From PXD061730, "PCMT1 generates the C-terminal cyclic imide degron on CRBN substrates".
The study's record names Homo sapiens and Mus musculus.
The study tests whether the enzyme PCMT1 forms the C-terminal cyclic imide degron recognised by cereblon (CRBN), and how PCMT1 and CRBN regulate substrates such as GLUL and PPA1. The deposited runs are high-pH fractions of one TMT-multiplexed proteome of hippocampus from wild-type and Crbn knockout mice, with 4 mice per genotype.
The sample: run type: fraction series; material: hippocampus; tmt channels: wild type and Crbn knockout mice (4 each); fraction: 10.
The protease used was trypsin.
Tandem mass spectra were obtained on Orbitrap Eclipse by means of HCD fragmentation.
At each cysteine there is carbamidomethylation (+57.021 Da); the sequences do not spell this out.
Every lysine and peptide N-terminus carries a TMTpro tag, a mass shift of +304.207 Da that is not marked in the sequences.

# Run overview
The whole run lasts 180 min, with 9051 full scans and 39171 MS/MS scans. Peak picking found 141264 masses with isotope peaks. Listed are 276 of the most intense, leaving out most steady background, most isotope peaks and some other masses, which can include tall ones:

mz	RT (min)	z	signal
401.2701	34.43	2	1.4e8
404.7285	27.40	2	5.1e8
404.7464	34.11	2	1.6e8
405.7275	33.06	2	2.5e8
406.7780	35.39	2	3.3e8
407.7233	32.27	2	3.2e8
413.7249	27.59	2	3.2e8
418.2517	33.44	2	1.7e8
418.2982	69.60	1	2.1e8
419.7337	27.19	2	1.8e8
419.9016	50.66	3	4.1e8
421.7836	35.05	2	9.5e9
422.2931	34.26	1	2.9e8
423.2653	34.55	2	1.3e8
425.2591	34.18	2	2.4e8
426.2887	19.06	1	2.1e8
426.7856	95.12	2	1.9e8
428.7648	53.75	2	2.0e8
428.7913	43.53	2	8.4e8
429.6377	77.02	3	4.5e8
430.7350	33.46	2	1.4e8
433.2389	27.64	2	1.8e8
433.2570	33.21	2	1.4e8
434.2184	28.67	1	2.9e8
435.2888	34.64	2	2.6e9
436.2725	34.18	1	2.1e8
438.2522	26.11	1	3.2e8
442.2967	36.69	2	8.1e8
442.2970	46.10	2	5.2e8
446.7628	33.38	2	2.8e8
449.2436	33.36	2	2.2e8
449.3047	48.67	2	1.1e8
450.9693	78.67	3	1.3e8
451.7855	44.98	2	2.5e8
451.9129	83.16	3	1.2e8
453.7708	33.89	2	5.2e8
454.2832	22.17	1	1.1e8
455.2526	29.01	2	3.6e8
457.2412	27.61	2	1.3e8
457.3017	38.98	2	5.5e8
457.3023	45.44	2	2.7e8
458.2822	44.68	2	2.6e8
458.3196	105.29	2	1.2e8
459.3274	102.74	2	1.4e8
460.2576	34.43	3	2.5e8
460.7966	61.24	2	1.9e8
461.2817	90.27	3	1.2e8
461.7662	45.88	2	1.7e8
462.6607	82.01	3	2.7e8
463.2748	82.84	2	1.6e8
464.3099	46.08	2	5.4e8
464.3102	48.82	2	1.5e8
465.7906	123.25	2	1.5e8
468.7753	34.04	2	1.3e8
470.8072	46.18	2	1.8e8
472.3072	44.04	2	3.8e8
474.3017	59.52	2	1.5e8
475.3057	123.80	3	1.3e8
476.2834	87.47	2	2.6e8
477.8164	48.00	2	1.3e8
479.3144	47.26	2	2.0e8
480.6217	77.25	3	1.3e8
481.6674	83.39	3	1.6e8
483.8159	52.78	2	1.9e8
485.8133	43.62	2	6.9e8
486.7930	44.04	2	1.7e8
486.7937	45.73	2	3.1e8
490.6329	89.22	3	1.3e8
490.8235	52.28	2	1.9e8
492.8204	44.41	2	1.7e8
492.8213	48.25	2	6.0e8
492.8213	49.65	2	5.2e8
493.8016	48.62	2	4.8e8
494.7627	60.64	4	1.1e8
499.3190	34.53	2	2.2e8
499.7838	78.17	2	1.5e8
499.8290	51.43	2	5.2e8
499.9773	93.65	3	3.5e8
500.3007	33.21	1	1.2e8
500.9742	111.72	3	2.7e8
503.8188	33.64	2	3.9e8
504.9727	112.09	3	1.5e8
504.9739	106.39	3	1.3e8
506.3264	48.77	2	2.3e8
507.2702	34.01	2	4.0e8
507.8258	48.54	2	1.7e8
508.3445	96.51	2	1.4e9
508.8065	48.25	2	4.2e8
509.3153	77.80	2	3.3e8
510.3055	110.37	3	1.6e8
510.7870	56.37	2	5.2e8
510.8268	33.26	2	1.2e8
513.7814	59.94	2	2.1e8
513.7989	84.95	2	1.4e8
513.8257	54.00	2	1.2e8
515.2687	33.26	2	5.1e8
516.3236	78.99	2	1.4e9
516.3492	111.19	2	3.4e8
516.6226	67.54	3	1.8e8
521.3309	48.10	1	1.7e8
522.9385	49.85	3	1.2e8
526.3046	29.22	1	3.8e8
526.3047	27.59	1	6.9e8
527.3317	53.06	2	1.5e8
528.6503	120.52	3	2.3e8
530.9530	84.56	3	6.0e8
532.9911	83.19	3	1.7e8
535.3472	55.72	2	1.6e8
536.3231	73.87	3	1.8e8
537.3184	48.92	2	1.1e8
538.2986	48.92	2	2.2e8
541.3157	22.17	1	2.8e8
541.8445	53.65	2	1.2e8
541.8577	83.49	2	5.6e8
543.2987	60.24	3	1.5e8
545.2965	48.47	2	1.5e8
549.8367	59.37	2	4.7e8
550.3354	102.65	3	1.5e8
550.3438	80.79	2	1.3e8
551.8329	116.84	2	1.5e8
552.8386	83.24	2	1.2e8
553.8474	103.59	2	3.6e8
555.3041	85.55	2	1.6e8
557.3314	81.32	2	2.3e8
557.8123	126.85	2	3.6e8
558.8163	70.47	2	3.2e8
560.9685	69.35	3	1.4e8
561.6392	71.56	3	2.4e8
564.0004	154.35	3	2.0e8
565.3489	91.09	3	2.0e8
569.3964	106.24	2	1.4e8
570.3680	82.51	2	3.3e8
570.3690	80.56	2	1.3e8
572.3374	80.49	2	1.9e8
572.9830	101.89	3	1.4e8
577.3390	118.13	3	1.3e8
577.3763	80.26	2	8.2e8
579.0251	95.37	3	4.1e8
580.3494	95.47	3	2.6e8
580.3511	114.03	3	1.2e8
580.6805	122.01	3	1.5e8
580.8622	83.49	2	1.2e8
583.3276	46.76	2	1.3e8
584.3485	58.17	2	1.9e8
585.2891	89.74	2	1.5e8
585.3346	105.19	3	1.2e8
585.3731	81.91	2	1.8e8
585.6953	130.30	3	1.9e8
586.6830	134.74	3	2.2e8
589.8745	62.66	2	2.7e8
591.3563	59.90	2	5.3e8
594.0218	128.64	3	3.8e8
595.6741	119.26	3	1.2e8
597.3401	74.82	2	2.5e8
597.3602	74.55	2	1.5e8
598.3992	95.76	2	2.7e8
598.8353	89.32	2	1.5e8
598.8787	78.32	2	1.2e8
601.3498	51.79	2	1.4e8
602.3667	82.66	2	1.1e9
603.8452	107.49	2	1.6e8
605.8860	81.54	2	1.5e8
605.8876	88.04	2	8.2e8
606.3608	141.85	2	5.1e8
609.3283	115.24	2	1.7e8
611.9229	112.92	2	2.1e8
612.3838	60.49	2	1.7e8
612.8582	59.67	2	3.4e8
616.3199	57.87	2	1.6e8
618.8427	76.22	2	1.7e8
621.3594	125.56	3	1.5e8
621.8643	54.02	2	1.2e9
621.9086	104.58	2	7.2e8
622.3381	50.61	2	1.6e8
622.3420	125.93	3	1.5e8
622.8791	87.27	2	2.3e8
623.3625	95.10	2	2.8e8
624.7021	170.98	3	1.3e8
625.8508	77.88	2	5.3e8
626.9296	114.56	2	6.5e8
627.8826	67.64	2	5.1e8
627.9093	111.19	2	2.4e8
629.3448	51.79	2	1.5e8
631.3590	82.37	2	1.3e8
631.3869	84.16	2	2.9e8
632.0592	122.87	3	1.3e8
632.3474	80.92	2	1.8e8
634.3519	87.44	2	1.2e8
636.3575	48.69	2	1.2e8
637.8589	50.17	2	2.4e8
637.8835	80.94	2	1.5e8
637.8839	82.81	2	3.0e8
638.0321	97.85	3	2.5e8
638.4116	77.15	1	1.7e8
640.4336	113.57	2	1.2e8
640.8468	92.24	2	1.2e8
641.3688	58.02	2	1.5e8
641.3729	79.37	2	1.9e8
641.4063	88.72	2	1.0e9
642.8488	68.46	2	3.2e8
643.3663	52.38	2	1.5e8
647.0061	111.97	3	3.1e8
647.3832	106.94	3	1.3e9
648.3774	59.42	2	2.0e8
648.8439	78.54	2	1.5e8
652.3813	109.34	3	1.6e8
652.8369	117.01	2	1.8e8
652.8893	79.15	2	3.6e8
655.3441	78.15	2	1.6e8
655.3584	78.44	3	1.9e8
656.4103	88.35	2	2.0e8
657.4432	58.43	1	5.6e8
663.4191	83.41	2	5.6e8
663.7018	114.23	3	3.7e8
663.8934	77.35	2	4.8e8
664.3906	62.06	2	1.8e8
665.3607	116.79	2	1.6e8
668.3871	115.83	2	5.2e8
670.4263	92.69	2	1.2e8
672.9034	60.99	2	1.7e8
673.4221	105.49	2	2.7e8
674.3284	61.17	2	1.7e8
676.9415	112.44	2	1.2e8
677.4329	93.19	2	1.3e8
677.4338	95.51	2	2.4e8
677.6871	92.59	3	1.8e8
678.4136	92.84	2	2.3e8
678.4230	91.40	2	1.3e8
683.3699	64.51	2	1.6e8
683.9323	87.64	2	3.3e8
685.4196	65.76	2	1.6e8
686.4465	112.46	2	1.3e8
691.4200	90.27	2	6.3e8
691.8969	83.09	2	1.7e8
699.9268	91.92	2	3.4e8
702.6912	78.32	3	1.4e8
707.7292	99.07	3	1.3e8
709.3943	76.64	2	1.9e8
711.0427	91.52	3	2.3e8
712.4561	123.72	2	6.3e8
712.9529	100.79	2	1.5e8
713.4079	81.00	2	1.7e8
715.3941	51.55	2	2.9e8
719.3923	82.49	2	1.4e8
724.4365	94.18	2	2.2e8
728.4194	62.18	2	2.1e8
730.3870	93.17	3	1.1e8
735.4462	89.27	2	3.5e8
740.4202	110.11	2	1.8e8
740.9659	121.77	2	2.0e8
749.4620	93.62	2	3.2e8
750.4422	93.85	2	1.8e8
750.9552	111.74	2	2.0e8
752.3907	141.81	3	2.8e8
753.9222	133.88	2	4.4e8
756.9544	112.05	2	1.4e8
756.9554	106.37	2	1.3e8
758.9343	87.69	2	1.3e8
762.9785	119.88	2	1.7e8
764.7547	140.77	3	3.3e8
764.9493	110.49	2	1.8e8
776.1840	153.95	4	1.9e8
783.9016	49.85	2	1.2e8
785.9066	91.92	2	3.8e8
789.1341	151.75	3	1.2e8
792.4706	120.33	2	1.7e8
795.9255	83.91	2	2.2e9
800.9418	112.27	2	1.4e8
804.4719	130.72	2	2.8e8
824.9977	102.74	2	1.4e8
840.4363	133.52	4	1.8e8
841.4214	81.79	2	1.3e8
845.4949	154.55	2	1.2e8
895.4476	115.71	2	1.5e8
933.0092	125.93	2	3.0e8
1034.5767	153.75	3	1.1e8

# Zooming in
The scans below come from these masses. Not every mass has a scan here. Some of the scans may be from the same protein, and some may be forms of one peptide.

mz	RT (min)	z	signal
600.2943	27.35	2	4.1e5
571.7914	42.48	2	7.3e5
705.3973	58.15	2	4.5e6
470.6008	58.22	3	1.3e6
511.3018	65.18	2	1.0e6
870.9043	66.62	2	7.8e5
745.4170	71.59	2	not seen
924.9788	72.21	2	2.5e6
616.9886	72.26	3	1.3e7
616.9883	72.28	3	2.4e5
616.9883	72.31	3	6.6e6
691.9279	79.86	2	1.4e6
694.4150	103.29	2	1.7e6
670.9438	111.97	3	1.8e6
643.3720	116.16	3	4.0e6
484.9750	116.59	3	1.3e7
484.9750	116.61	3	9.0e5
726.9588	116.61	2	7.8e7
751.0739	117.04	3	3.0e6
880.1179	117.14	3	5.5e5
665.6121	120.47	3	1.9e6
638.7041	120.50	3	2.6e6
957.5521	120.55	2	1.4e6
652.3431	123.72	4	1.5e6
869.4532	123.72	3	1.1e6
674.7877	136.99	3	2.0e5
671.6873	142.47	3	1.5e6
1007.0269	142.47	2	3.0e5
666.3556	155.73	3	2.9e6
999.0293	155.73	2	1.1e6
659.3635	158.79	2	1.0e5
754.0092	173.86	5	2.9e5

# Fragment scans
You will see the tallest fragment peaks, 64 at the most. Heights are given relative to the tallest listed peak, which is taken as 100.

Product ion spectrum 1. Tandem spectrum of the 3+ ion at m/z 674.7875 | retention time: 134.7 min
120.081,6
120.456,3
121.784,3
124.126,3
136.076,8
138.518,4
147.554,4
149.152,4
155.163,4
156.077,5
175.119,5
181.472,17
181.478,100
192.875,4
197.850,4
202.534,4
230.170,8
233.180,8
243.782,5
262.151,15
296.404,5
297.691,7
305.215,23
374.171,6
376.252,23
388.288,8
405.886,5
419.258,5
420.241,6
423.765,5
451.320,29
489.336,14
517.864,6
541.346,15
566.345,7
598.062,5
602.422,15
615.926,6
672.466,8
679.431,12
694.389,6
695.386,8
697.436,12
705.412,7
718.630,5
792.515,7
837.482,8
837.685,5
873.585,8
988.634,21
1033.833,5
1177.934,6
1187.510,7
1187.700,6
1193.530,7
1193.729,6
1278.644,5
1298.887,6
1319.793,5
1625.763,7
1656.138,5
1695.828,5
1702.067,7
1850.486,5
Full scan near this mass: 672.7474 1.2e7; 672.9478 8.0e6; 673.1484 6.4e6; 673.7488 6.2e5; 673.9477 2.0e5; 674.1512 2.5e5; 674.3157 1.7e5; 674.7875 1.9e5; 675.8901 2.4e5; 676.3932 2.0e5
Interpreted peaks:
  451.320 y1 +K
  566.345 y2 +D
  679.431 y3 +I
  792.515 y4 +I
  988.634 y6 +PV
  376.252 b1 +A
  489.336 b2 +I
  602.422 b3 +I
  517.864 b4(2+) +K
  615.926 b6(2+) +PV
  672.466 b7(2+) +I
  305.215 tag ion
Candidates, best first:
  AIIKPVIIDK, 0.99
Protein: Leucine zipper protein 1 (Luzp1, Q8R4U7)

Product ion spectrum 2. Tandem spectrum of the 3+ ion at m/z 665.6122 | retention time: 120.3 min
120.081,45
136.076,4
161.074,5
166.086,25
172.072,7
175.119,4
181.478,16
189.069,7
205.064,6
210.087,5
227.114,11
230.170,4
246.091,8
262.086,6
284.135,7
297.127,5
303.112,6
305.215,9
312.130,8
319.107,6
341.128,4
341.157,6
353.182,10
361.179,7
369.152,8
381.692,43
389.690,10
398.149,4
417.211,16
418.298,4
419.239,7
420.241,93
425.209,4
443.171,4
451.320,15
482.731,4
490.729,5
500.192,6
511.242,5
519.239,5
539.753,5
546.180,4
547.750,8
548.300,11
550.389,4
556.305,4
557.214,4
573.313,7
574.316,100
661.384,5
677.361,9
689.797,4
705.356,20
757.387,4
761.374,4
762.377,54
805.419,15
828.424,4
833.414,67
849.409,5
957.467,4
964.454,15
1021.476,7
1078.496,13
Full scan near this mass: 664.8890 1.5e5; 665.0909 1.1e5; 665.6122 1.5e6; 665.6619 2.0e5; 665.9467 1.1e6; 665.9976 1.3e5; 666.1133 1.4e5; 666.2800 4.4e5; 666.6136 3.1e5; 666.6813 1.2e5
Interpreted peaks:
  166.086 y1 +F
  297.127 y2 +M
  420.241 b1 +D
  574.316 b3 +PG
  705.356 b4 +M
  762.377 b5 +G
  833.414 b6 +A
  964.454 b7 +M
  1021.476 b8 +G
  1078.496 b9 +G
  556.305 b3-H2O
  677.361 a4
  805.419 a6
  161.074 internal GM-CO
  172.072 internal GGG
  189.069 internal GM
  205.064 internal GM(ox)
  246.091 internal GMG
  262.086 internal GGM(ox)
  303.112 internal GGMG
  319.107 internal GGGM(ox)
  120.081 imm(F)
  305.215 tag ion
Candidates, best first:
  DPGMGAMGGMGGGM(ox)GGGMF, 0.50
  DPGMGAMGGM(ox)GGGMGGGMF, 0.45
Protein: 60 kDa heat shock protein, mitochondrial (Hspd1, P63038)

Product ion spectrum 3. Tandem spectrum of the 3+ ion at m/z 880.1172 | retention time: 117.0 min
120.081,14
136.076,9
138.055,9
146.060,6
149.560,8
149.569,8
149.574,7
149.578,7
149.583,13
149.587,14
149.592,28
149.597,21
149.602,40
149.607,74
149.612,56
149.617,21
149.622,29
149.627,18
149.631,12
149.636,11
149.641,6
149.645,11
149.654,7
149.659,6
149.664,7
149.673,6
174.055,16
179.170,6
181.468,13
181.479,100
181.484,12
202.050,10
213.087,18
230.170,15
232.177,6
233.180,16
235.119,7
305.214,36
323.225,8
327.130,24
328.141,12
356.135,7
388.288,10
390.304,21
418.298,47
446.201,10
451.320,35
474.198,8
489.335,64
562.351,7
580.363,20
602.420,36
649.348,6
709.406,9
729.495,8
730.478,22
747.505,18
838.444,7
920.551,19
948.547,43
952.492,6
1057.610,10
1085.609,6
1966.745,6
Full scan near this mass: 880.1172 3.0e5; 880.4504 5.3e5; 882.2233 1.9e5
Interpreted peaks:
  451.320 y1 +K
  580.363 y2 +E
  709.406 y3 +E
  838.444 y4 +E
  952.492 y5 +N
  418.298 b1 +L
  489.335 b2 +A
  602.420 b3 +L
  730.478 b4 +Q
  948.547 b5 +W(diox)
  1085.609 b6 +H
  649.348 b8(2+) +PD
  562.351 y2-H2O
  390.304 a1
  920.551 a5
  1057.610 a6
  327.130 internal PDN
  474.198 internal PDNF
  120.081 imm(F)
  305.214 tag ion
Candidates, best first:
  LALQW(diox)HPDNFQNEEEK, 0.90
Protein: DnaJ homolog subfamily C member 3 (Dnajc3, Q91YW3)

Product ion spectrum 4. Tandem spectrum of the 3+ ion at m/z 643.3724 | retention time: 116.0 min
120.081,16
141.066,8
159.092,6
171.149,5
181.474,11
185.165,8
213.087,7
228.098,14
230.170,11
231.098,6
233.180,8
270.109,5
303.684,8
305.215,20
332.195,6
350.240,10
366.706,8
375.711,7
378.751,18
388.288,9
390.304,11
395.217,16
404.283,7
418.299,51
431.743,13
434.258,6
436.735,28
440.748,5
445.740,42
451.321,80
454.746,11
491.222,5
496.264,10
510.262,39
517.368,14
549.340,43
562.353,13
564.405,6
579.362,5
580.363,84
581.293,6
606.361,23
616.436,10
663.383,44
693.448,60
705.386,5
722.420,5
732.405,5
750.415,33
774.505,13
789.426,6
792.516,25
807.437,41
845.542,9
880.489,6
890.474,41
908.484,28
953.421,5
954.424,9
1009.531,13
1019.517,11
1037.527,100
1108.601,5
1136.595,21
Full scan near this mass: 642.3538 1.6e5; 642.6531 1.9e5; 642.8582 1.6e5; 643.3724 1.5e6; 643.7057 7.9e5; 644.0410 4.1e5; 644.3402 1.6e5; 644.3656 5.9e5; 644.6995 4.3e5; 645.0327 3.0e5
Interpreted peaks:
  451.321 y1 +K
  580.363 y2 +E
  693.448 y3 +L
  792.516 y4 +V
  418.299 b1 +I
  549.340 b2 +M
  606.361 b3 +G
  663.383 b4 +G
  750.415 b5 +S
  807.437 b6 +G
  908.484 b7 +T
  1037.527 b8 +E
  1136.595 b9 +V
  562.353 y2-H2O
  774.505 y4-H2O
  732.405 b5-H2O
  789.426 b6-H2O
  890.474 b7-H2O
  1019.517 b8-H2O
  390.304 a1
  722.420 a5
  880.489 a7
  1009.531 a8
  1108.601 a9
  213.087 internal TE-H2O
  231.098 internal TE
  305.215 tag ion
Candidates, best first:
  IMGGSGTEVVLEK, 0.99
Protein: Leucine zipper protein 1 (Luzp1, Q8R4U7)

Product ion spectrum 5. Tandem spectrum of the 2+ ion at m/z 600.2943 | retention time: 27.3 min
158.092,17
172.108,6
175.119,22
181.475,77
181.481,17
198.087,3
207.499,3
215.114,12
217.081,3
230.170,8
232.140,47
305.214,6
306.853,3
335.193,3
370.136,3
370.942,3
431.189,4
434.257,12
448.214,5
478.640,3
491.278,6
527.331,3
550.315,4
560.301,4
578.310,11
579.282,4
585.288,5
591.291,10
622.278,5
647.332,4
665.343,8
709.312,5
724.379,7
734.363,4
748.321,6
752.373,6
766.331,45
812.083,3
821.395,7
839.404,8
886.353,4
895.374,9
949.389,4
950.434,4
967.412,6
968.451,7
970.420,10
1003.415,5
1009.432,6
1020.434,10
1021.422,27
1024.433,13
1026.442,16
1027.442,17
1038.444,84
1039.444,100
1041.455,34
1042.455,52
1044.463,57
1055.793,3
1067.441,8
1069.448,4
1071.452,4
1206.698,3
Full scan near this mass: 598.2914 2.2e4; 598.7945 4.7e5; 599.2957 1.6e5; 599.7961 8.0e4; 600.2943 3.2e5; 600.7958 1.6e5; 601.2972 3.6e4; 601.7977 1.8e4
Interpreted peaks:
  175.119 y1 +R
  232.140 y2 +G
  448.214 y4 +SE
  622.278 y6 +SS
  709.312 y7 +S
  766.331 y8 +G
  434.257 b1 +E
  491.278 b2 +G
  578.310 b3 +S
  665.343 b4 +S
  752.373 b5 +S
  839.404 b6 +S
  968.451 b7 +E
  158.092 y1-NH3
  215.114 y2-NH3
  431.189 y4-NH3
  748.321 y8-H2O
  560.301 b3-H2O
  647.332 b4-H2O
  734.363 b5-H2O
  821.395 b6-H2O
  950.434 b7-H2O
  550.315 a3
  724.379 a5
  591.291 precursor-H2O(2+)
  305.214 tag ion
Candidates, best first:
  EGSSSSEGR, 0.99
Protein: Splicing factor, arginine/serine-rich 19 (Scaf1, Q5U4C3)

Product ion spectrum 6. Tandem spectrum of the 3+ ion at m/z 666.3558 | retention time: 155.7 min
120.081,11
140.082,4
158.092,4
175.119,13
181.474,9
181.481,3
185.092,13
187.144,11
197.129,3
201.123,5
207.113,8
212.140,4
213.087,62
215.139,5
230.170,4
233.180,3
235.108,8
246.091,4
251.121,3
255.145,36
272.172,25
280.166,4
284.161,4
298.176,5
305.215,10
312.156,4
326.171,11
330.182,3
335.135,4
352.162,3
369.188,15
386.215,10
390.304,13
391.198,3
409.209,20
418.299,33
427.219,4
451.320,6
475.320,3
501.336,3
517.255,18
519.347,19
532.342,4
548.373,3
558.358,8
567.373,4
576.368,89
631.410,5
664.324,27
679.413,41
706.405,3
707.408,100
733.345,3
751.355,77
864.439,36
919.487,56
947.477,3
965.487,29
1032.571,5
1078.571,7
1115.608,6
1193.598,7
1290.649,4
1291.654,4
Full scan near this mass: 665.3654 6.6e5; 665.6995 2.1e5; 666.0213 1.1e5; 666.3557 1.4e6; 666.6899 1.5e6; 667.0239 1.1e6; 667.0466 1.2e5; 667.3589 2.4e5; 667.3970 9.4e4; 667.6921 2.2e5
Interpreted peaks:
  175.119 y1 +R
  272.172 y2 +P
  386.215 y3 +N
  517.255 y4 +M
  664.324 y5 +F
  751.355 y6 +S
  864.439 y7 +L
  965.487 y8 +T
  1078.571 y9 +L
  1193.598 y10 +D
  1290.649 y11 +P
  418.299 b1 +L
  519.347 b2 +T
  576.368 b3 +G
  707.408 b4 +M
  919.487 b6 +PD
  1032.571 b7 +L
  158.092 y1-NH3
  255.145 y2-NH3
  369.188 y3-NH3
  733.345 y6-H2O
  947.477 y8-H2O
  501.336 b2-H2O
  558.358 b3-H2O
  1115.608 b8-H2O
  390.304 a1
  548.373 a3
  679.413 a4
  185.092 internal PD-CO
  187.144 internal LT-CO
  197.129 internal LT-H2O
  201.123 internal LS
  207.113 internal SF-CO
  213.087 internal PD
  215.139 internal LT
  235.108 internal SF
  246.091 internal MN
  326.171 internal PDL
  427.219 internal PDLT
  120.081 imm(F)
  305.215 tag ion
  1291.654 y11+i
Candidates, best first:
  LTGMPDLTLSFMNPR, 0.99
Protein: AP-3 complex subunit mu-2 (Ap3m2, Q8R2R9)

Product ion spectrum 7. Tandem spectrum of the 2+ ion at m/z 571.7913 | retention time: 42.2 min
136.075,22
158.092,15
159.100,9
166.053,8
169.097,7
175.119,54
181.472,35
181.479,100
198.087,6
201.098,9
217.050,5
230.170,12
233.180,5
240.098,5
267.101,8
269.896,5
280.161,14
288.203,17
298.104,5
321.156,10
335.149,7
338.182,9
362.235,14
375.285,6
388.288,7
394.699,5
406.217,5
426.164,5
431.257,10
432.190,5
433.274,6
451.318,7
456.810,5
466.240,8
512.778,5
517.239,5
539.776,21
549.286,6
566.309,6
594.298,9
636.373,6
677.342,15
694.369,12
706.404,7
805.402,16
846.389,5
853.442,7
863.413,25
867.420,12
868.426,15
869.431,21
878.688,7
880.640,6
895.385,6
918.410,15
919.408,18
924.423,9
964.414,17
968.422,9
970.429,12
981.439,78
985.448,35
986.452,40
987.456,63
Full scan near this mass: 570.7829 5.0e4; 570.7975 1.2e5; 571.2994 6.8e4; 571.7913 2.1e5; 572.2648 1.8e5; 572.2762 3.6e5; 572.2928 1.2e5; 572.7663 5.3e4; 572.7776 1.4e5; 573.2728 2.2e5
Interpreted peaks:
  175.119 y1 +R
  338.182 y2 +Y
  466.240 y3 +Q
  594.298 y5 +AG
  549.286 b2 +ED
  677.342 b4 +AG
  805.402 b5 +Q
  158.092 y1-NH3
  321.156 y2-NH3
  136.075 imm(Y)
Candidates, best first:
  EDAGQYR, 0.85
Protein: Muscle, skeletal receptor tyrosine-protein kinase (Musk, Q61006)

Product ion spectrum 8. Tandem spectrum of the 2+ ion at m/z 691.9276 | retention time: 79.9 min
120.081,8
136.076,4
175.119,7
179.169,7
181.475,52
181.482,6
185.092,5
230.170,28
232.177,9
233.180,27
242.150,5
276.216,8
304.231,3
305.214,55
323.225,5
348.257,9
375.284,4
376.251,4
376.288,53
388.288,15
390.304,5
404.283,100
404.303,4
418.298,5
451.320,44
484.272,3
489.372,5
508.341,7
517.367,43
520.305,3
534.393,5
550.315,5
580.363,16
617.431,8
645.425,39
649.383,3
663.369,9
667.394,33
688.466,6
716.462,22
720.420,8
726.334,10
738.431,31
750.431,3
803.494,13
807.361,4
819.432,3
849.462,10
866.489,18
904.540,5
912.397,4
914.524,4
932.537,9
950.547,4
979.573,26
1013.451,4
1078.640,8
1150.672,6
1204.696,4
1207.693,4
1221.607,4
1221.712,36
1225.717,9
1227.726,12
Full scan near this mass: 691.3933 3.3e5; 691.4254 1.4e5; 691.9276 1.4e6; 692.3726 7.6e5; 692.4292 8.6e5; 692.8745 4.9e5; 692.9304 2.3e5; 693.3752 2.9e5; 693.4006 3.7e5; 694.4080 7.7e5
Interpreted peaks:
  451.320 y1 +K
  580.363 y2 +E
  667.394 y3 +S
  738.431 y4 +A
  866.489 y5 +Q
  979.573 y6 +I
  404.283 b1 +V
  517.367 b2 +I
  645.425 b3 +Q
  716.462 b4 +A
  803.494 b5 +S
  932.537 b6 +E
  649.383 y3-H2O
  720.420 y4-H2O
  849.462 y5-NH3
  914.524 b6-H2O
  376.288 a1
  489.372 a2
  617.431 a3
  688.466 a4
  904.540 a6
  242.150 internal IQ
  305.214 tag ion
Candidates, best first:
  VIQASEK, 0.99
Protein: Mitogen-activated protein kinase kinase kinase 5 (Map3k5, O35099)

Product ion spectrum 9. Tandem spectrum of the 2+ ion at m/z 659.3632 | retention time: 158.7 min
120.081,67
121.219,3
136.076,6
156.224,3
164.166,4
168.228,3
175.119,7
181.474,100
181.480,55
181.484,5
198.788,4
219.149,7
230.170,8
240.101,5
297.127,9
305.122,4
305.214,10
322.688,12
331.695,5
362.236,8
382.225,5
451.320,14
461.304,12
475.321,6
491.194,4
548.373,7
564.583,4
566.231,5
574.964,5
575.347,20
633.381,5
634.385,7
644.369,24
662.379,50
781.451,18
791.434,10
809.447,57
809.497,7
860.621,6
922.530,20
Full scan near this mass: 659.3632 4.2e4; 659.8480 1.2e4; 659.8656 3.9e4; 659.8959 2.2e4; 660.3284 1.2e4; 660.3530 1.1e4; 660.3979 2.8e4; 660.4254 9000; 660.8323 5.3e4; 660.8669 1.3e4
Interpreted peaks:
  297.127 y2 +FM
  362.236 b1 +G
  461.304 b2 +V
  575.347 b3 +N
  662.379 b4 +S
  809.447 b5 +F
  922.530 b6 +L
  644.369 b4-H2O
  791.434 b5-H2O
  634.385 a4
  781.451 a5
  120.081 imm(F)
  305.214 tag ion
Candidates, best first:
  GVNSFLVFM, 0.99
Protein: Dihydropyrimidinase-related protein 4 (Dpysl4, O35098)

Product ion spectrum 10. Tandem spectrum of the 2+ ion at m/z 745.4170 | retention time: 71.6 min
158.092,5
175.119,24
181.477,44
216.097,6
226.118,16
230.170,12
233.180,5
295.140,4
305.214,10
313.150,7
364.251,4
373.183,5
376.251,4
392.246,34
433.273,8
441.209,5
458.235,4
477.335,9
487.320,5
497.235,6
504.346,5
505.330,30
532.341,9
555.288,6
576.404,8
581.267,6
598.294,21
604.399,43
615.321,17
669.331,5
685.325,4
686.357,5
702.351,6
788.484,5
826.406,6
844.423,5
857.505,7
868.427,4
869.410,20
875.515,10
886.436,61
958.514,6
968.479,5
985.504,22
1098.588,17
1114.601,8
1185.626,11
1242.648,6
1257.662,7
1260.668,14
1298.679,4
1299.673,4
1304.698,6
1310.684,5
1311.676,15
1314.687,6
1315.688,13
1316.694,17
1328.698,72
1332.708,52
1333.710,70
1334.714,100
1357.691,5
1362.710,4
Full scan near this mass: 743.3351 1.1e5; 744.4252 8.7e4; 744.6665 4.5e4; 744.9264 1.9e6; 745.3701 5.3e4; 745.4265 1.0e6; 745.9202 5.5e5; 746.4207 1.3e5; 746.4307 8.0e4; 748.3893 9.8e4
Interpreted peaks:
  175.119 y1 +R
  615.321 y5
  702.351 y6 +S
  886.436 y8 +PS
  985.504 y9 +V
  1098.588 y10 +I
  392.246 b1 +S
  505.330 b2 +I
  604.399 b3 +V
  788.484 b5 +PS
  875.515 b6 +S
  158.092 y1-NH3
  373.183 y3-NH3
  598.294 y5-NH3
  685.325 y6-NH3
  868.427 y8-H2O
  869.410 y8-NH3
  968.479 y9-NH3
  487.320 b2-H2O
  857.505 b6-H2O
  1298.679 b10-NH3
  364.251 a1
  477.335 a2
  576.404 a3
  295.140 internal SPQ-H2O
  313.150 internal SPQ
  441.209 internal PQSQ
  497.235 internal PSSPQ
  305.214 tag ion
  1299.673 b10-NH3+i
Candidates, best first:
  SIVPSSPQSQR, 0.99
Protein: Stromal interaction molecule 2 (Stim2, P83093)

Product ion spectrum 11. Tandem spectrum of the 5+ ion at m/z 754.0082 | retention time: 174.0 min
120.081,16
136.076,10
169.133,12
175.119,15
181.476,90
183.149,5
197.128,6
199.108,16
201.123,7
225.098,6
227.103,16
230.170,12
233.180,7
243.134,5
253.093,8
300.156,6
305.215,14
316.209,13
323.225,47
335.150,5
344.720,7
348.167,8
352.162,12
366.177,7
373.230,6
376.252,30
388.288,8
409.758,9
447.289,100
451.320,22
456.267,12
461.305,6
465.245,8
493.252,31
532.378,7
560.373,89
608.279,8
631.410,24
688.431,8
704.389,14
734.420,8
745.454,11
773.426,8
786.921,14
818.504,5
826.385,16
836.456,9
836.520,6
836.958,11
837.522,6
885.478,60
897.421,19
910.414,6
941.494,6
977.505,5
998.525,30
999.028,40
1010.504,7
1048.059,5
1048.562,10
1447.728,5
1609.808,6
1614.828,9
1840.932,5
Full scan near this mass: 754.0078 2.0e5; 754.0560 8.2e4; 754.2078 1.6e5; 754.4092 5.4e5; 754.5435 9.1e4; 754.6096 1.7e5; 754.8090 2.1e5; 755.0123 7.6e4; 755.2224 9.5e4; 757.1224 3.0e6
Interpreted peaks:
  175.119 y1 +R
  376.252 b1 +A
  447.289 b2 +A
  560.373 b3 +L
  631.410 b4 +A
  688.431 b5 +G
  745.454 b6 +G
  999.028 b17-H2O(2+)
  532.378 a3
  941.494 precursor(4+)
  352.162 internal DHV
  366.177 internal LDH
  465.245 internal LDHV
  120.081 imm(F)
  136.076 imm(Y)
  305.215 tag ion
Candidates, best first:
  AALAGGTTMILDHVFPDAGVSLLAAYEQWRER selected as M+3, 0.60
Protein: Dihydropyrimidinase-related protein 4 (Dpysl4, O35098), if the peptide is right

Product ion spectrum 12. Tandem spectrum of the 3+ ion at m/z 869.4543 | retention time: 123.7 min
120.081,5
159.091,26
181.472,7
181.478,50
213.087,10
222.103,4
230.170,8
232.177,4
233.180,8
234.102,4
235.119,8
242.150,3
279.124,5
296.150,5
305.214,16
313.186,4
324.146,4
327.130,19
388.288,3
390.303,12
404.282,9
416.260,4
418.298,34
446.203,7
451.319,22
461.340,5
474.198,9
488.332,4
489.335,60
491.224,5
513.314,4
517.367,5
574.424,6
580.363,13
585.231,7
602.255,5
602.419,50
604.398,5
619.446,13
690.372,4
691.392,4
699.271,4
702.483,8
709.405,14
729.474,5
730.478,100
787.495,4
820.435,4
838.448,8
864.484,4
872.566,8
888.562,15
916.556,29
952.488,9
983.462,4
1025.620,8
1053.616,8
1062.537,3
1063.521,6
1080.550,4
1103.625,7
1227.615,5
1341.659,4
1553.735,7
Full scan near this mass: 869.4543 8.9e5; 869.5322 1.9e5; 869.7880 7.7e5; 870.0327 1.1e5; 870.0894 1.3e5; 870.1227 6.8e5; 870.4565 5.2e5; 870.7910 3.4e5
Against scan 3, the neutral mass is about 31.99 Da lighter. The peaks in common include scan 3's b2, b3, b4, y1, y2, y3, y4 and y5. Moved by the same mass: that scan's b5 to 916.556, b6 to 1053.616.
Interpreted peaks:
  451.319 y1 +K
  580.363 y2 +E
  709.405 y3 +E
  838.448 y4 +E
  952.488 y5 +N
  1080.550 y6 +Q
  1227.615 y7 +F
  1341.659 y8 +N
  1553.735 y10 +PD
  418.298 b1 +L
  489.335 b2 +A
  602.419 b3 +L
  730.478 b4 +Q
  916.556 b5 +W
  1053.616 b6 +H
  690.372 b9(2+) +PDN
  691.392 y3-H2O
  820.435 y4-H2O
  1062.537 y6-H2O
  1063.521 y6-NH3
  390.303 a1
  461.340 a2
  574.424 a3
  702.483 a4
  888.562 a5
  1025.620 a6
  213.087 internal PD
  235.119 internal HP
  242.150 internal LQ
  296.150 internal WH-CO
  313.186 internal ALQ
  324.146 internal WH
  327.130 internal PDN
  474.198 internal PDNF
  602.255 internal PDNFQ
  120.081 imm(F)
  159.091 imm(W)
  305.214 tag ion
Candidates, best first:
  LALQWHPDNFQNEEEK, 0.99
Protein: DnaJ homolog subfamily C member 3 (Dnajc3, Q91YW3)

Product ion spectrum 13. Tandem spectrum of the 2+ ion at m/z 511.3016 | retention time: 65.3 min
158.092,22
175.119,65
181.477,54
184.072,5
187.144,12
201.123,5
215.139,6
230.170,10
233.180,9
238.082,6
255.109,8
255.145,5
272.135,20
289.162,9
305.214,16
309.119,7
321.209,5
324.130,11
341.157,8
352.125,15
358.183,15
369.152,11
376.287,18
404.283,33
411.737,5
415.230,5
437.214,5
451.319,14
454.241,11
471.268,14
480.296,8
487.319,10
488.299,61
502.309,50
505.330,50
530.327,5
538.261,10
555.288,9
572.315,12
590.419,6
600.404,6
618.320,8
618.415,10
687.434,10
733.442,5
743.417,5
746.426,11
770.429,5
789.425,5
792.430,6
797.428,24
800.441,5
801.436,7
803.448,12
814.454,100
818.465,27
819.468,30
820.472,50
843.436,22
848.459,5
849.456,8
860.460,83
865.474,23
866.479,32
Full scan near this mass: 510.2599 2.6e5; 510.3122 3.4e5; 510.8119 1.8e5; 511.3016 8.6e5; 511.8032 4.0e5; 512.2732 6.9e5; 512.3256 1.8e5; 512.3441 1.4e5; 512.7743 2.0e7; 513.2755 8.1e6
Interpreted peaks: none
Candidates, best first: unassigned

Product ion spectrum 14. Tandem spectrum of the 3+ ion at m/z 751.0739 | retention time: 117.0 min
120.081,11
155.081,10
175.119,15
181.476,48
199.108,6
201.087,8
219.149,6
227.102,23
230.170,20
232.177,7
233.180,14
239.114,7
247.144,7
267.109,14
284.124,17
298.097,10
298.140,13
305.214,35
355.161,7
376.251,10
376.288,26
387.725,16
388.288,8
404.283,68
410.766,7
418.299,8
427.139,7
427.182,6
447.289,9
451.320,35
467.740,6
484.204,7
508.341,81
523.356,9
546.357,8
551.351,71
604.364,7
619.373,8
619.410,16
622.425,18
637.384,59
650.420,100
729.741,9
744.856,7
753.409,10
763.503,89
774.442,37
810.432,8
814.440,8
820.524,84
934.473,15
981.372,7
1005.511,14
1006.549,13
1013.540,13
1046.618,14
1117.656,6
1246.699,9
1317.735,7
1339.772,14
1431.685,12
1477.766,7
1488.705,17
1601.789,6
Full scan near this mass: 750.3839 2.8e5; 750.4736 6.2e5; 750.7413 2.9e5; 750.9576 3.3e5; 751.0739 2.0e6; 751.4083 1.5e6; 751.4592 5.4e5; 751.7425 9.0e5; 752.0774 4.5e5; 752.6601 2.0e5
Interpreted peaks:
  451.320 y1 +K
  508.341 y2 +G
  637.384 y3 +E
  774.442 y4 +H
  387.725 y4(2+)
  934.473 y5 +C
  467.740 y5(2+)
  1005.511 y6 +A
  1431.685 y10
  1488.705 y11 +G
  744.856 y11(2+)
  1601.789 y12 +L
  404.283 b1 +V
  551.351 b2 +F
  650.420 b3 +V
  763.503 b4 +L
  820.524 b5 +G
  1046.618 b7 +PE
  1117.656 b8 +A
  1246.699 b9 +E
  1317.735 b10 +A
  1477.766 b11 +C
  619.373 y3-H2O
  376.288 a1
  523.356 a2
  622.425 a3
  155.081 internal GP
  199.108 internal PE-CO
  201.087 internal EA
  219.149 internal FV-CO
  227.102 internal PE
  239.114 internal HE-CO
  247.144 internal FV
  267.109 internal HE
  284.124 internal GPE
  298.097 internal CH
  298.140 internal PEA
  355.161 internal GPEA
  427.139 internal CHE
  427.182 internal PEAE
  120.081 imm(F)
  305.214 tag ion
Candidates, best first:
  VFVLGPEAEACHEGK, 0.99
Protein: Splicing factor, arginine/serine-rich 19 (Scaf1, Q5U4C3)

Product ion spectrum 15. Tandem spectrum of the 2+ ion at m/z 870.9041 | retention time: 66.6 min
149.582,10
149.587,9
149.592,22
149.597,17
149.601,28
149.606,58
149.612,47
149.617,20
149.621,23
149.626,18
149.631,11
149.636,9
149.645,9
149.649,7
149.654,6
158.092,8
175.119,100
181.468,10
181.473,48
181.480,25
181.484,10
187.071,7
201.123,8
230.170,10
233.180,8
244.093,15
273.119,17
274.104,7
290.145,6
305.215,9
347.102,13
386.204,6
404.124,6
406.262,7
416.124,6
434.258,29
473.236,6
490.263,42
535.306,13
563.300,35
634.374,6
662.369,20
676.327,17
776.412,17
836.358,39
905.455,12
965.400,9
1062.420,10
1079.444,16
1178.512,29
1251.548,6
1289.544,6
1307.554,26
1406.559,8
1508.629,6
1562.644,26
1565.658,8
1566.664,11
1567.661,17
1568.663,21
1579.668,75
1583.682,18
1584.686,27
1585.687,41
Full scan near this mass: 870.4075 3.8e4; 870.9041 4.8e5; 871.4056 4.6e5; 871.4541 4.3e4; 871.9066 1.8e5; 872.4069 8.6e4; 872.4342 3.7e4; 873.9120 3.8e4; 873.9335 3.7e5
Interpreted peaks:
  175.119 y1 +R
  290.145 y2 +D
  490.263 y4 +SI
  676.327 y6 +GE
  836.358 y7 +C
  965.400 y8 +E
  1079.444 y9 +N
  1178.512 y10 +V
  1307.554 y11 +E
  434.258 b1 +E
  563.300 b2 +E
  662.369 b3 +V
  776.412 b4 +N
  905.455 b5 +E
  1251.548 b8 +CGE
  158.092 y1-NH3
  273.119 y2-NH3
  386.204 y3-NH3
  473.236 y4-NH3
  1062.420 y9-NH3
  1289.544 y11-H2O
  406.262 a1
  535.306 a2
  634.374 a3
  187.071 internal GE
  201.123 internal SI
  244.093 internal NE
  274.104 internal GES
  347.102 internal ECG
  404.124 internal NEC
  305.215 tag ion
Candidates, best first:
  EEVNECGESIDR, 0.50
  EEVNECGESLDR, 0.50
Protein: Pleckstrin homology domain-containing family A member 1 (Plekha1, Q8BUL6)

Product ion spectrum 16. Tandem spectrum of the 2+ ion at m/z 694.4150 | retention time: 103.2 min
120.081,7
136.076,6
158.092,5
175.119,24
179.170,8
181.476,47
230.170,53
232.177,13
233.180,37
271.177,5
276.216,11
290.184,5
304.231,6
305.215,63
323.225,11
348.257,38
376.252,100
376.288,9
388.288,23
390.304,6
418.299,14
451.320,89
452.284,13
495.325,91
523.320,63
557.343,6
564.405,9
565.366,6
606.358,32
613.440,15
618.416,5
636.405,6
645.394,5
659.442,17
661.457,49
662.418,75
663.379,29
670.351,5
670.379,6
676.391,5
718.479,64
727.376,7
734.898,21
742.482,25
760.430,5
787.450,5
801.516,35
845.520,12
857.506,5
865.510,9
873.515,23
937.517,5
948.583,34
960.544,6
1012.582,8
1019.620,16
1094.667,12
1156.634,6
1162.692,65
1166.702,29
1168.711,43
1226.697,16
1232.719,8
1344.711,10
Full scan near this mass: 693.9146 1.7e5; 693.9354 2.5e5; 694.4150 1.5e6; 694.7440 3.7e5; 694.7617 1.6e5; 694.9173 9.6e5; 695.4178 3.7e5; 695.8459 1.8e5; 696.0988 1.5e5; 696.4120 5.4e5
Interpreted peaks:
  451.320 y1 +K
  564.405 y2 +L
  661.457 y3 +P
  718.479 y4 +G
  865.510 y5 +M(ox)
  1012.582 y6 +F
  376.252 b1 +A
  523.320 b2 +F
  670.351 b3 +M(ox)
  727.376 b4 +G
  937.517 b6 +PL
  801.516 y5-CH4SO
  948.583 y6-CH4SO
  606.358 b3-CH4SO
  663.379 b4-CH4SO
  760.430 b5-CH4SO
  873.515 b6-CH4SO
  348.257 a1
  495.325 a2
  662.418 precursor-CH4SO(2+)
  120.081 imm(F)
  305.215 tag ion
Candidates, best first:
  AFM(ox)GPLK, 0.99
Protein: Large ribosomal subunit protein uL3 (Rpl3, P27659)
Another precursor seems to contribute: KTSGNQDEILVIR, charge 3, m/z 694.41; its peaks: y1 175.119, y5 613.440, y6 742.482, y7 857.506, y10 1156.634, y12 1344.711

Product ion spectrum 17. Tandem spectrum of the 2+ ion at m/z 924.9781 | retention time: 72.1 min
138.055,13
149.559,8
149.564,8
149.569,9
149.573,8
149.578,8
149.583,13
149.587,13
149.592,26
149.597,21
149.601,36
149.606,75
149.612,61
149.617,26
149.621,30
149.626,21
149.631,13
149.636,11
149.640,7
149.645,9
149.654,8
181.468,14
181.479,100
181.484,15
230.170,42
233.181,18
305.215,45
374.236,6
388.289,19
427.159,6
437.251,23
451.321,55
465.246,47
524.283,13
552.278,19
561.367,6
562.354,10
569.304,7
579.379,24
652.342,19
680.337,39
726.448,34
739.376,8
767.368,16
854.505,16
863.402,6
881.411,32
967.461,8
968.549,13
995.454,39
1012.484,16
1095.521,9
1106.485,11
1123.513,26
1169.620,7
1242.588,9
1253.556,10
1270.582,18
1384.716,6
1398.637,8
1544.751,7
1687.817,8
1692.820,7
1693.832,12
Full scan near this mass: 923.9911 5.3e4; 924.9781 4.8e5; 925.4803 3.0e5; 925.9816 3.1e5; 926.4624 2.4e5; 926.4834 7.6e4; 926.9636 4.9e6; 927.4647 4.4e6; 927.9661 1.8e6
Interpreted peaks:
  451.321 y1 +K
  579.379 y2 +Q
  726.448 y3 +F
  854.505 y4 +Q
  968.549 y5 +N
  1169.620 y7 +SN
  1384.716 y9 +SQ
  465.246 b1 +C
  552.278 b2 +S
  680.337 b3 +Q
  767.368 b4 +S
  881.411 b5 +N
  995.454 b6 +N
  1123.513 b7 +Q
  1270.582 b8 +F
  1398.637 b9 +Q
  561.367 y2-H2O
  562.354 y2-NH3
  863.402 b5-H2O
  1106.485 b7-NH3
  1253.556 b8-NH3
  437.251 a1
  524.283 a2
  652.342 a3
  739.376 a4
  967.461 a6
  1095.521 a7
  1242.588 a8
  305.215 tag ion
Candidates, best first:
  CSQSNNQFQK, 0.99
Protein: Active breakpoint cluster region-related protein (Abr, Q5SSL4)

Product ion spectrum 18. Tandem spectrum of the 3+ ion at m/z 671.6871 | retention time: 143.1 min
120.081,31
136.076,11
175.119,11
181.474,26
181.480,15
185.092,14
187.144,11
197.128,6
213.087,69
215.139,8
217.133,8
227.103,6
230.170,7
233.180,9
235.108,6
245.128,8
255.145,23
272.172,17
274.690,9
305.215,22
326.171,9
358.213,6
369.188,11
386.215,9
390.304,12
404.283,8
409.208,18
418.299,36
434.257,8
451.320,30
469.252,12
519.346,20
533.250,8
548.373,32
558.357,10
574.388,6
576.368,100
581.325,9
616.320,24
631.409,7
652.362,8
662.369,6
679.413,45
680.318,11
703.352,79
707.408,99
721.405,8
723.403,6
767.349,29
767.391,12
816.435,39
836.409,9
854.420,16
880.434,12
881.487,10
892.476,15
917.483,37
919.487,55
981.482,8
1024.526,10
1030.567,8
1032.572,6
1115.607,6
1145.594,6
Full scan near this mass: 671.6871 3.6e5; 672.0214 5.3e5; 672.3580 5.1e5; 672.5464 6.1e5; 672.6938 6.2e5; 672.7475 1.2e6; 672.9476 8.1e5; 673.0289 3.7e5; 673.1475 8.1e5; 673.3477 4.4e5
Compared with scan 6, the neutral mass is about 15.99 Da heavier. Recurring here: scan 6's b2, b3, b4, b6, b7, y1, y2 and y3. Moved by the same mass: that scan's y4 to 533.250, y5 to 680.318, y6 to 767.349, y7 to 880.434, y8 to 981.482.
Interpreted peaks:
  175.119 y1 +R
  272.172 y2 +P
  386.215 y3 +N
  533.250 y4 +M(ox)
  680.318 y5 +F
  767.349 y6 +S
  880.434 y7 +L
  981.482 y8 +T
  418.299 b1 +L
  519.346 b2 +T
  576.368 b3 +G
  707.408 b4 +M
  919.487 b6 +PD
  1032.572 b7 +L
  255.145 y2-NH3
  369.188 y3-NH3
  469.252 y4-CH4SO
  616.320 y5-CH4SO
  703.352 y6-CH4SO
  816.435 y7-CH4SO
  917.483 y8-CH4SO
  1030.567 y9-CH4SO
  1145.594 y10-CH4SO
  558.357 b3-H2O
  1115.607 b8-H2O
  390.304 a1
  548.373 a3
  679.413 a4
  185.092 internal PD-CO
  187.144 internal LT-CO
  197.128 internal LT-H2O
  213.087 internal PD
  215.139 internal LT
  235.108 internal SF
  326.171 internal PDL
  120.081 imm(F)
  305.215 tag ion
Candidates, best first:
  LTGMPDLTLSFM(ox)NPR, 0.99
Protein: AP-3 complex subunit mu-2 (Ap3m2, Q8R2R9)

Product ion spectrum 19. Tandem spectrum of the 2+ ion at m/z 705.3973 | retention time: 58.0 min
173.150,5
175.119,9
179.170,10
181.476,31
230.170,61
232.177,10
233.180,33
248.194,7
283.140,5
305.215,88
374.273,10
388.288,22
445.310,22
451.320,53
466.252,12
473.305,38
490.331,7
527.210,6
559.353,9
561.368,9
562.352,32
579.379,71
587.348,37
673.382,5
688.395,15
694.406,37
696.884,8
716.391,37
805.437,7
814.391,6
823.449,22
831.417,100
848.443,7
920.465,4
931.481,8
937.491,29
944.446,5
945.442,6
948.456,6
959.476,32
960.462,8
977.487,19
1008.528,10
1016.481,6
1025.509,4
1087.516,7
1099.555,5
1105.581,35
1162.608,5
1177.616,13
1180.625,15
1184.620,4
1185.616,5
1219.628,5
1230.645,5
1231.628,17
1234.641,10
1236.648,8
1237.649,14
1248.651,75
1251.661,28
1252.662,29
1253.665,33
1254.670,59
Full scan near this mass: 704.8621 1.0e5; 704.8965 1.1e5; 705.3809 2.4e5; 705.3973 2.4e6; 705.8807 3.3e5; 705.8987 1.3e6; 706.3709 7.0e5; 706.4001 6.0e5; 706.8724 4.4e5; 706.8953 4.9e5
Interpreted peaks:
  451.320 y1 +K
  579.379 y2 +Q
  694.406 y3 +D
  823.449 y4 +E
  937.491 y5 +N
  1008.528 y6 +A
  473.305 b2 +PA
  587.348 b3 +N
  716.391 b4 +E
  831.417 b5 +D
  959.476 b6 +Q
  561.368 y2-H2O
  562.352 y2-NH3
  805.437 y4-H2O
  920.465 y5-NH3
  814.391 b5-NH3
  374.273 a1
  445.310 a2
  559.353 a3
  688.395 a4
  931.481 a6
  696.884 precursor-NH3(2+)
  305.215 tag ion
Candidates, best first:
  PANEDQK, 0.99
Protein: 60 kDa heat shock protein, mitochondrial (Hspd1, P63038)

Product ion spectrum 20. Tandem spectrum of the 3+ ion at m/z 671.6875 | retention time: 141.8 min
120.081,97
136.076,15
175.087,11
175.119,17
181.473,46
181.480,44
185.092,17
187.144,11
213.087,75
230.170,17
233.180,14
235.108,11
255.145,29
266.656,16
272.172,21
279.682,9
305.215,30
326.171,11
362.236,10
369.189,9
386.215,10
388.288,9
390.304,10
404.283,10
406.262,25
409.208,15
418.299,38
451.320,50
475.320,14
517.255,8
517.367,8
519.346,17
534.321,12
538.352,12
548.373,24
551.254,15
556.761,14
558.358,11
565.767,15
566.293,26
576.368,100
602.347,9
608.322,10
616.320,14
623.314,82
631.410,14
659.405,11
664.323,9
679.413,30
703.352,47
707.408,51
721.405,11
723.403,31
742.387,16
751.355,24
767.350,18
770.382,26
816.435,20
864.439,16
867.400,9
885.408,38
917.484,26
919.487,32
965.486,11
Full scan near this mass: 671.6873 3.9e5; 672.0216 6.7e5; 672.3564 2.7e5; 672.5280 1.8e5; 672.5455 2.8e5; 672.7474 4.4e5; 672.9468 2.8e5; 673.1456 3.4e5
Same precursor as scan 18. A modification may sit on another residue here, which would move the fragments between the two sites. The peaks in common include that scan's b1, b2, b3, y1, y2 and y3.
Interpreted peaks:
  175.119 y1 +R
  272.172 y2 +P
  386.215 y3 +N
  517.255 y4 +M
  664.323 y5 +F
  751.355 y6 +S
  864.439 y7 +L
  965.486 y8 +T
  418.299 b1 +L
  519.346 b2 +T
  576.368 b3 +G
  723.403 b4 +M(ox)
  255.145 y2-NH3
  369.189 y3-NH3
  558.358 b3-H2O
  659.405 b4-CH4SO
  390.304 a1
  548.373 a3
  326.171 internal PDL
  120.081 imm(F)
  305.215 tag ion
Candidates, best first:
  LTGM(ox)PDLTLSFMNPR, 0.99
Protein: AP-3 complex subunit mu-2 (Ap3m2, Q8R2R9)

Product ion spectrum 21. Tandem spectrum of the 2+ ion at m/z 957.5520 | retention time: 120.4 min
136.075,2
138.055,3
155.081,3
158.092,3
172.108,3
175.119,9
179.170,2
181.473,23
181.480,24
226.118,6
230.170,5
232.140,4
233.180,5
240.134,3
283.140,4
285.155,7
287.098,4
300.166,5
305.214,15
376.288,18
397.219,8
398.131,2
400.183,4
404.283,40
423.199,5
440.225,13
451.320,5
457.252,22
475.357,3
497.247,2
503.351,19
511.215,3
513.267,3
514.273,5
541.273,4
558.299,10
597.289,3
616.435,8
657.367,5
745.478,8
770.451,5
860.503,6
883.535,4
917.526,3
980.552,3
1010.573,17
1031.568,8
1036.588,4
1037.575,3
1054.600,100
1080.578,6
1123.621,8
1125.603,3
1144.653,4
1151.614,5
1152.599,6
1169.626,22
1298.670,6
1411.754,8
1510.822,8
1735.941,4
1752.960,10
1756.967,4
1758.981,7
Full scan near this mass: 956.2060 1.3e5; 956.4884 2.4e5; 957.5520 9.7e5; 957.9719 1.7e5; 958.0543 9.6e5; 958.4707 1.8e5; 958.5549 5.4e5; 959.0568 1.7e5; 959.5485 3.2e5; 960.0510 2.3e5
Interpreted peaks:
  175.119 y1 +R
  232.140 y2 +G
  457.252 y5 +PGA
  558.299 y6 +T
  657.367 y7 +V
  770.451 y8 +L
  883.535 y9 +L
  1054.600 y11 +GN
  1169.626 y12 +D
  1298.670 y13 +E
  1411.754 y14 +L
  1510.822 y15 +V
  404.283 b1 +V
  503.351 b2 +V
  616.435 b3 +L
  745.478 b4 +E
  860.503 b5 +D
  917.526 b6 +G
  1031.568 b7 +N
  1144.653 b8 +L
  158.092 y1-NH3
  440.225 y5-NH3
  541.273 y6-NH3
  980.552 y10-NH3
  1036.588 y11-H2O
  1037.575 y11-NH3
  1151.614 y12-H2O
  1152.599 y12-NH3
  376.288 a1
  475.357 a2
  155.081 internal PG
  226.118 internal PGA
  283.140 internal PGAG
  285.155 internal GNL
  287.098 internal DGN
  400.183 internal DGNL
  305.214 tag ion
Candidates, best first:
  VVLEDGNLLVTPGAGR, 0.99
Protein: Dihydropyrimidinase-related protein 4 (Dpysl4, O35098)

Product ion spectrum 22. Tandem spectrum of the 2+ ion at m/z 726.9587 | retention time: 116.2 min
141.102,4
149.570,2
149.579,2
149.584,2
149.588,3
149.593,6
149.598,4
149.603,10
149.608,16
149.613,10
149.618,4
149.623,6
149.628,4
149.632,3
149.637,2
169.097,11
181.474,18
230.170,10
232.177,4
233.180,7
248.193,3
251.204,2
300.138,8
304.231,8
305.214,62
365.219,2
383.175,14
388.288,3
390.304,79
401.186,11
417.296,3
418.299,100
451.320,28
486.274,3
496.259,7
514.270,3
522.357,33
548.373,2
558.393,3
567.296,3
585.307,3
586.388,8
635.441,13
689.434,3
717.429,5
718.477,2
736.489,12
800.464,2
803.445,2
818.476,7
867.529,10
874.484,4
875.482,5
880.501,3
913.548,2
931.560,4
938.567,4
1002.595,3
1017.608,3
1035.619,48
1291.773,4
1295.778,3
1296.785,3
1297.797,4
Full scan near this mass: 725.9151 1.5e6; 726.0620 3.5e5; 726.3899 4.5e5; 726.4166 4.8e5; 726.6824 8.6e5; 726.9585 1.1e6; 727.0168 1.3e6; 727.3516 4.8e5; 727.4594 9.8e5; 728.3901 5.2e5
Interpreted peaks:
  451.320 y1 +K
  522.357 y2 +A
  635.441 y3 +I
  736.489 y4 +T
  867.529 y5 +M
  938.567 y6 +A
  1035.619 y7 +P
  418.299 b1 +I
  586.388 b3 +PA
  717.429 b4 +M
  818.476 b5 +T
  931.560 b6 +I
  1002.595 b7 +A
  718.477 y4-H2O
  1017.608 y7-H2O
  800.464 b5-H2O
  913.548 b6-H2O
  390.304 a1
  558.393 a3
  689.434 a4
  141.102 internal PA-CO
  169.097 internal PA
  300.138 internal PAM
  401.186 internal PAMT
  514.270 internal PAMTI
  585.307 internal PAMTIA
  305.214 tag ion
Candidates, best first:
  IPAMTIAK, 0.99
Protein: 60 kDa heat shock protein, mitochondrial (Hspd1, P63038)

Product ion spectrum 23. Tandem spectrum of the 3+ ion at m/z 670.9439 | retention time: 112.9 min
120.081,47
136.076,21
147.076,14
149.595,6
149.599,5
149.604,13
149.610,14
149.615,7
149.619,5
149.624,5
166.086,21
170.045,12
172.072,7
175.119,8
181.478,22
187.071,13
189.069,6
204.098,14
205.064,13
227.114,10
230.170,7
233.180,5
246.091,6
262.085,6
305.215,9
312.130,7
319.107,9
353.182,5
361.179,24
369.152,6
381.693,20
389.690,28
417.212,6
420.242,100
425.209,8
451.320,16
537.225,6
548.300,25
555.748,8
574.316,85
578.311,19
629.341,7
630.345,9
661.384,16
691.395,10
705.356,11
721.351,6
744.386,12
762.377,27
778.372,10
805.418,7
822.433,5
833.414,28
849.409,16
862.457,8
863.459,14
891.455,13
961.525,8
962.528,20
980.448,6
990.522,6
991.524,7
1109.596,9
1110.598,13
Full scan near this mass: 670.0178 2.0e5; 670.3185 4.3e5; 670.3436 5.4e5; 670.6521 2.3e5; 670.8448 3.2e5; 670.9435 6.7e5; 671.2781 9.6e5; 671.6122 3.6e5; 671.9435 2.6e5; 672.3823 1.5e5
Interpreted peaks:
  166.086 y1 +F
  420.242 b1 +D
  574.316 b3 +PG
  705.356 b4 +M
  762.377 b5 +G
  833.414 b6 +A
  980.448 b7 +M(ox)
  805.418 a6
  172.072 internal GGG
  246.091 internal GMG
  262.085 internal M(ox)GG
  319.107 internal GGGM(ox)
  120.081 imm(F)
  305.215 tag ion
Candidates, best first:
  DPGMGAM(ox)GGMGGGM(ox)GGGMF, 0.20
  DPGMGAM(ox)GGM(ox)GGGMGGGMF, 0.20
  DPGMGAM(ox)GGMGGGMGGGM(ox)F, 0.15
  DPGM(ox)GAMGGM(ox)GGGMGGGMF, 0.10
Protein: 60 kDa heat shock protein, mitochondrial (Hspd1, P63038), if the peptide is right

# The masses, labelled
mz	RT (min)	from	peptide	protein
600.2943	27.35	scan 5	EGSSSSEGR	Scaf1
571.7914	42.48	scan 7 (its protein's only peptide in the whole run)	EDAGQYR	Musk (rests on one peptide)
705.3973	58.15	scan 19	PANEDQK	Hspd1
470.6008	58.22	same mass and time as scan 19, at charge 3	PANEDQK	Hspd1
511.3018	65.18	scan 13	unknown	-
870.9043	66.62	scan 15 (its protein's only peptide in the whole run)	EEVNECGESIDR (I or L uncertain)	Plekha1 (rests on one peptide)
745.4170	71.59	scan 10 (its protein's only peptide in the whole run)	SIVPSSPQSQR	Stim2 (rests on one peptide)
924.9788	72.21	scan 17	CSQSNNQFQK	Abr
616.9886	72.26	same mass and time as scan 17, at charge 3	CSQSNNQFQK	Abr
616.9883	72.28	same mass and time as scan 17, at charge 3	CSQSNNQFQK	Abr
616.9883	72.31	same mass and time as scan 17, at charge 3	CSQSNNQFQK	Abr
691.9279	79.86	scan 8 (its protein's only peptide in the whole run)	VIQASEK	Map3k5 (rests on one peptide)
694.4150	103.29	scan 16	AFM(ox)GPLK	Rpl3
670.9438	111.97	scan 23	DPGMGAM(ox)GGMGGGM(ox)GGGMF (only a guess)	Hspd1, if the peptide is right
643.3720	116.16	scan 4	IMGGSGTEVVLEK	Luzp1
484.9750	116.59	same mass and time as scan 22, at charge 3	IPAMTIAK	Hspd1
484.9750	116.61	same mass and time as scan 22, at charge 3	IPAMTIAK	Hspd1
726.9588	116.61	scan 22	IPAMTIAK	Hspd1
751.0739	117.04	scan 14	VFVLGPEAEACHEGK	Scaf1
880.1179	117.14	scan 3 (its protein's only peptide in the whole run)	LALQW(diox)HPDNFQNEEEK	Dnajc3 (rests on one peptide)
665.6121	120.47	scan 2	DPGMGAMGGMGGGM(ox)GGGMF (site uncertain)	Hspd1
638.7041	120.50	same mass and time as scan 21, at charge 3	VVLEDGNLLVTPGAGR	Dpysl4
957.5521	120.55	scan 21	VVLEDGNLLVTPGAGR	Dpysl4
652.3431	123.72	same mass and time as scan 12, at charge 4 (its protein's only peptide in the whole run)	LALQWHPDNFQNEEEK	Dnajc3 (rests on one peptide)
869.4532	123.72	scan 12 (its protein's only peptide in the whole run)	LALQWHPDNFQNEEEK	Dnajc3 (rests on one peptide)
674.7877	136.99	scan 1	AIIKPVIIDK	Luzp1
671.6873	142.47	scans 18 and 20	LTGMPDLTLSFM(ox)NPR	Ap3m2
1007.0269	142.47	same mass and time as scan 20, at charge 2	LTGM(ox)PDLTLSFMNPR	Ap3m2
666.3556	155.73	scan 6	LTGMPDLTLSFMNPR	Ap3m2
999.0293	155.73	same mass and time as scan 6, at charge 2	LTGMPDLTLSFMNPR	Ap3m2
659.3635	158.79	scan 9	GVNSFLVFM	Dpysl4
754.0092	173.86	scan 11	AALAGGTTMILDHVFPDAGVSLLAAYEQWRER selected as M+3 (uncertain)	Dpysl4, if the peptide is right

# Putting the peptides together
- Scans 1 and 4: 2 peptides of Leucine zipper protein 1 (Luzp1, Q8R4U7). These scans cover residues 755-764 and 769-781 of its 1068 residues.
- Scans 2, 19 and 22: 3 peptides of 60 kDa heat shock protein, mitochondrial (Hspd1, P63038). These scans cover residues 456-462, 474-481 and 555-573 of its 573 residues. Scan 23 may belong here too.
- Scans 5 and 14: 2 peptides of Splicing factor, arginine/serine-rich 19 (Scaf1, Q5U4C3). These scans cover residues 345-359 and 1137-1145 of its 1256 residues.
- Scans 9 and 21: 2 peptides of Dihydropyrimidinase-related protein 4 (Dpysl4, O35098). These scans cover residues 160-168 and 452-467 of its 572 residues. Scan 11 may belong here too.